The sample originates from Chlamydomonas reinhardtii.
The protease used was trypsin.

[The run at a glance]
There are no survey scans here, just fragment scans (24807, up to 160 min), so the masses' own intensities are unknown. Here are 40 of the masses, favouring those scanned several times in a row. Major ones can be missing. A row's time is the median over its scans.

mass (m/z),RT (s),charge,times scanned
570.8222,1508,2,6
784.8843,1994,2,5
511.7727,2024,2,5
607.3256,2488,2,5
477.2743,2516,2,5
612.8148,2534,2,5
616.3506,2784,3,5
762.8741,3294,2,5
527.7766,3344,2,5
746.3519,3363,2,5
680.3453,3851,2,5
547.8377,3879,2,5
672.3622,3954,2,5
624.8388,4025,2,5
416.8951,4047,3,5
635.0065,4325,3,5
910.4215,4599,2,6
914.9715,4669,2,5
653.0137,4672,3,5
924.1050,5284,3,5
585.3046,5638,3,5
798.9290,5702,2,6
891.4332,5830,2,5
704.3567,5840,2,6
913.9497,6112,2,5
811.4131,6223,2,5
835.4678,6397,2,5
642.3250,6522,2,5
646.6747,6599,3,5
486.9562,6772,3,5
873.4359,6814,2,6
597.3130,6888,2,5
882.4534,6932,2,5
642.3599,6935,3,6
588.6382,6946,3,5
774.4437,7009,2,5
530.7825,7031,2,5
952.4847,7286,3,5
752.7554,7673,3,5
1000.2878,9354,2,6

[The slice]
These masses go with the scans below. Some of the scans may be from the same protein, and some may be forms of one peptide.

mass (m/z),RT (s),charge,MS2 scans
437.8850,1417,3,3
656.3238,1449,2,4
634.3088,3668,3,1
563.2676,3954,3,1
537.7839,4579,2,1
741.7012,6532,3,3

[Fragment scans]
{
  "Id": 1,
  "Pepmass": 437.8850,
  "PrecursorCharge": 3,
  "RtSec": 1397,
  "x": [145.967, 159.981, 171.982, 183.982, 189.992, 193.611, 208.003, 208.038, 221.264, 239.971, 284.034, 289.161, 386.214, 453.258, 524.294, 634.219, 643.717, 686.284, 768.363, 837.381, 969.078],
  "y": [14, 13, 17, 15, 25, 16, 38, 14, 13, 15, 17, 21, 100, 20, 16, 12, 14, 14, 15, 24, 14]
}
Peptide: RPQAAEDSAPGGR
Confidence in the match: highly likely, 90%
From: Uncharacterized protein (CHLRE_05g234641v5, A0A2K3DSL8)
Fragment ions:
y4²⁺	193.611
y3	289.161
y4	386.214
b4	453.258
b5	524.294
b7	768.363
b8-H2O	837.381

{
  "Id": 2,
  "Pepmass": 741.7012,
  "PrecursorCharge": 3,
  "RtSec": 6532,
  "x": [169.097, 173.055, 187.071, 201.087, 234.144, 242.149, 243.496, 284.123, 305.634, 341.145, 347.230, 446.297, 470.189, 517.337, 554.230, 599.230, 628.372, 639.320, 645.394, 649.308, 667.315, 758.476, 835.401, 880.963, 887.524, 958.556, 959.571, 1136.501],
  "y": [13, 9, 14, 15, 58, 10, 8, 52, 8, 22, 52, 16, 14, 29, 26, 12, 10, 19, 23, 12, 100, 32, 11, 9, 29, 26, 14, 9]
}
Peptide: TGHGSGGLPADGEEAELQAVLSK
Confidence in the match: almost certain, 99%
From: Uncharacterized protein (CHLRE_05g234641v5, A0A2K3DSL8)
Fragment ions:
internal PA	169.097
internal DG	173.055
internal AD	187.071
internal EA	201.087
y2	234.144
internal LQ	242.149
internal PAD	284.123
internal PADG	341.145
y3	347.230
y4	446.297
internal PADGE	470.189
y5	517.337
b7	554.230
internal PADGEE	599.230
y6-NH3	628.372
a8	639.320
y6	645.394
b8-H2O	649.308
b8	667.315
y7	758.476
b10	835.401
y8	887.524
y9	958.556
b13	1136.501

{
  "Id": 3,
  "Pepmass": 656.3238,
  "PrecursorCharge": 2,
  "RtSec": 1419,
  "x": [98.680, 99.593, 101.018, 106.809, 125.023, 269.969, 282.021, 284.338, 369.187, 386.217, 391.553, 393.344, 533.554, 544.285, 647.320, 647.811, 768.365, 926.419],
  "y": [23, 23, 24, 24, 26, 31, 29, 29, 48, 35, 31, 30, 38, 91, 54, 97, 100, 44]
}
Peptide: RPQAAEDSAPGGR
Confidence in the match: about even, 60%
From: Uncharacterized protein (CHLRE_05g234641v5, A0A2K3DSL8), if the peptide is right
Fragment ions:
y4-NH3	369.187
y4	386.217
y6	544.285
precursor-H2O²⁺	647.320
precursor-NH3²⁺	647.811
b7	768.365
b9	926.419

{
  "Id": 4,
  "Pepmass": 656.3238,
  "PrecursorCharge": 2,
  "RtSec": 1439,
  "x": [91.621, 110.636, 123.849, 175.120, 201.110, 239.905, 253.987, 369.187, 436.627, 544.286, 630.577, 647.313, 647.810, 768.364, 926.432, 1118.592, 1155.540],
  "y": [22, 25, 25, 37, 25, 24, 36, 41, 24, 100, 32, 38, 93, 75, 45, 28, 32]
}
Peptide: RPQAAEDSAPGGR
Confidence in the match: highly likely, 90%
From: Uncharacterized protein (CHLRE_05g234641v5, A0A2K3DSL8)
Fragment ions:
y1	175.120
y4-NH3	369.187
y6	544.286
precursor-H2O²⁺	647.313
precursor-NH3²⁺	647.810
b7	768.364
b9	926.432
y12	1155.540

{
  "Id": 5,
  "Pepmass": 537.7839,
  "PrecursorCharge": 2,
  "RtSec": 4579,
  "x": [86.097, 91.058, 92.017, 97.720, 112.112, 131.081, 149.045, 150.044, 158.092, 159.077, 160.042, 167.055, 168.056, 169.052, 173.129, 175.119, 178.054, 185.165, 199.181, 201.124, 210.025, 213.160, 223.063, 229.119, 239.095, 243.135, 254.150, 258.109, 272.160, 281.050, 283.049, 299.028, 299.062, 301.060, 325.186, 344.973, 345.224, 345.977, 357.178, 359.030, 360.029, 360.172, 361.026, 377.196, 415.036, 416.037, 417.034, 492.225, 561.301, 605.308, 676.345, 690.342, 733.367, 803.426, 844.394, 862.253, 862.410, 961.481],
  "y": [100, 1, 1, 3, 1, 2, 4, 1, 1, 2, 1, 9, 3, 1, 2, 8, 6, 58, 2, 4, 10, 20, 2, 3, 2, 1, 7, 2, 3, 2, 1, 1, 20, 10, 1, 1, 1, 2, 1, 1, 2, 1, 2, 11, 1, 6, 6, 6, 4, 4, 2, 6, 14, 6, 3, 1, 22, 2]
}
Peptide: IVEGALDAMR
Confidence in the match: almost certain, 99%
From: Uncharacterized protein (CHLRE_05g234641v5, A0A2K3DSL8)
Fragment ions:
L/I immonium	86.097
y1-NH3	158.092
y1	175.119
a2	185.165
internal VE-CO	201.124
b2	213.160
internal VE	229.119
internal EGA	258.109
internal VEGA	357.178
y3-NH3	360.172
y3	377.196
y4	492.225
y5	605.308
y6	676.345
y7	733.367
y8-H2O	844.394
y8	862.410
y9	961.481

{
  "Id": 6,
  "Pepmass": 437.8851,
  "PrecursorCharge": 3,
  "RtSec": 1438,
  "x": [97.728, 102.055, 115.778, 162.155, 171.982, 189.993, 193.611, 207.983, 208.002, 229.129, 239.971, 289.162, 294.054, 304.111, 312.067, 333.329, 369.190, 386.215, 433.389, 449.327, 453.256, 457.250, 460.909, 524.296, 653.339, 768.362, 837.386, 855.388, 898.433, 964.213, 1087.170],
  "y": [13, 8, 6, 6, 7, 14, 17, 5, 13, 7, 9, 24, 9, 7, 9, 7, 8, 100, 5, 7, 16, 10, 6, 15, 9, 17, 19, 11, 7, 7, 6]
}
Same precursor as scan 1. The peaks in common include that scan's b4, b5, b7, y3, y4 and y4²⁺.
Peptide: RPQAAEDSAPGGR
Confidence in the match: almost certain, 99%
From: Uncharacterized protein (CHLRE_05g234641v5, A0A2K3DSL8)
Fragment ions:
E immonium	102.055
y4²⁺	193.611
y5²⁺	229.129
y3	289.162
y4-NH3	369.190
y4	386.215
b4	453.256
y5	457.250
b5	524.296
b6	653.339
b7	768.362
b8-H2O	837.386
b8	855.388

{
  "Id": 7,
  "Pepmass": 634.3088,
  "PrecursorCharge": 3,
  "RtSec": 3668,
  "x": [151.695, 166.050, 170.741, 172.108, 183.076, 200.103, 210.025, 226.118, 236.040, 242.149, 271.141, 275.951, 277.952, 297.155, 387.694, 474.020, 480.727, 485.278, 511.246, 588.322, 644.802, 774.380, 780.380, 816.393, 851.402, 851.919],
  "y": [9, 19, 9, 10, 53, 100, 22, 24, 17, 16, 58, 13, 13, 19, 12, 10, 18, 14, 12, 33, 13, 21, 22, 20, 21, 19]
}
Peptide: AQAATAVAAADADADAERGR
Confidence in the match: highly likely, 90%
From: Uncharacterized protein (CHLRE_05g234641v5, A0A2K3DSL8)
Fragment ions:
a2	172.108
b2-NH3	183.076
b2	200.103
internal AVA	242.149
b3	271.141
y7²⁺	387.694
y9²⁺	480.727
y5	588.322
y13²⁺	644.802
y7	774.380
y16²⁺	780.380
y18²⁺	851.402

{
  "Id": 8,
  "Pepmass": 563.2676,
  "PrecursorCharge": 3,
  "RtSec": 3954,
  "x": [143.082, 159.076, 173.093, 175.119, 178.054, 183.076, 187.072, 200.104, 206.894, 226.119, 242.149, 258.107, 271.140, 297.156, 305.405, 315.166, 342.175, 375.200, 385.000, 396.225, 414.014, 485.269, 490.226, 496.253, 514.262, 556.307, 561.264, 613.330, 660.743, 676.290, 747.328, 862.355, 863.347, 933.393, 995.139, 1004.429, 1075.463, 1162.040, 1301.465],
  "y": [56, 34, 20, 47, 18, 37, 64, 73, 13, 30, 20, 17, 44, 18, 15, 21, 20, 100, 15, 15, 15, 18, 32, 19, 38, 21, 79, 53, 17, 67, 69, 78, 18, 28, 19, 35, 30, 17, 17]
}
Relative to scan 7, this peptide measures about 213.12 Da lighter. Recurring here: that scan's b2 and b3. Shifted by that mass: scan 7's y5 to 375.200 (y3 here), y7 to 561.264 (y5 here).
Peptide: AQAATAVAAADADADAER
Confidence in the match: almost certain, 99%
From: Uncharacterized protein (CHLRE_05g234641v5, A0A2K3DSL8)
Fragment ions:
internal AA	143.082
internal AD-CO	159.076
internal AT	173.093
y1	175.119
b2-NH3	183.076
internal AD	187.072
b2	200.104
internal AVA	242.149
internal AAD	258.107
b3	271.140
internal AATA	315.166
b4	342.175
y3	375.200
y4	490.226
b6-H2O	496.253
b6	514.262
y5	561.264
b7	613.330
y6	676.290
y7	747.328
y8	862.355
y9	933.393
y10	1004.429
y11	1075.463

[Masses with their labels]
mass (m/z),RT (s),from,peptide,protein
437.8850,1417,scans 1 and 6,RPQAAEDSAPGGR,Uncharacterized protein (A0A2K3DSL8)
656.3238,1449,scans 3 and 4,RPQAAEDSAPGGR,Uncharacterized protein (A0A2K3DSL8)
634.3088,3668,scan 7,AQAATAVAAADADADAERGR,Uncharacterized protein (A0A2K3DSL8)
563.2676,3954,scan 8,AQAATAVAAADADADAER,Uncharacterized protein (A0A2K3DSL8)
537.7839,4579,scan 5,IVEGALDAMR,Uncharacterized protein (A0A2K3DSL8)
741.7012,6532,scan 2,TGHGSGGLPADGEEAELQAVLSK,Uncharacterized protein (A0A2K3DSL8)

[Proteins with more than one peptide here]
- Scans 1, 2, 4, 5, 6, 7 and 8: 5 peptides of Uncharacterized protein (CHLRE_05g234641v5, A0A2K3DSL8). These scans cover residues 154-173, 177-212 and 229-238 of its 250 residues. Scan 3 may belong here too.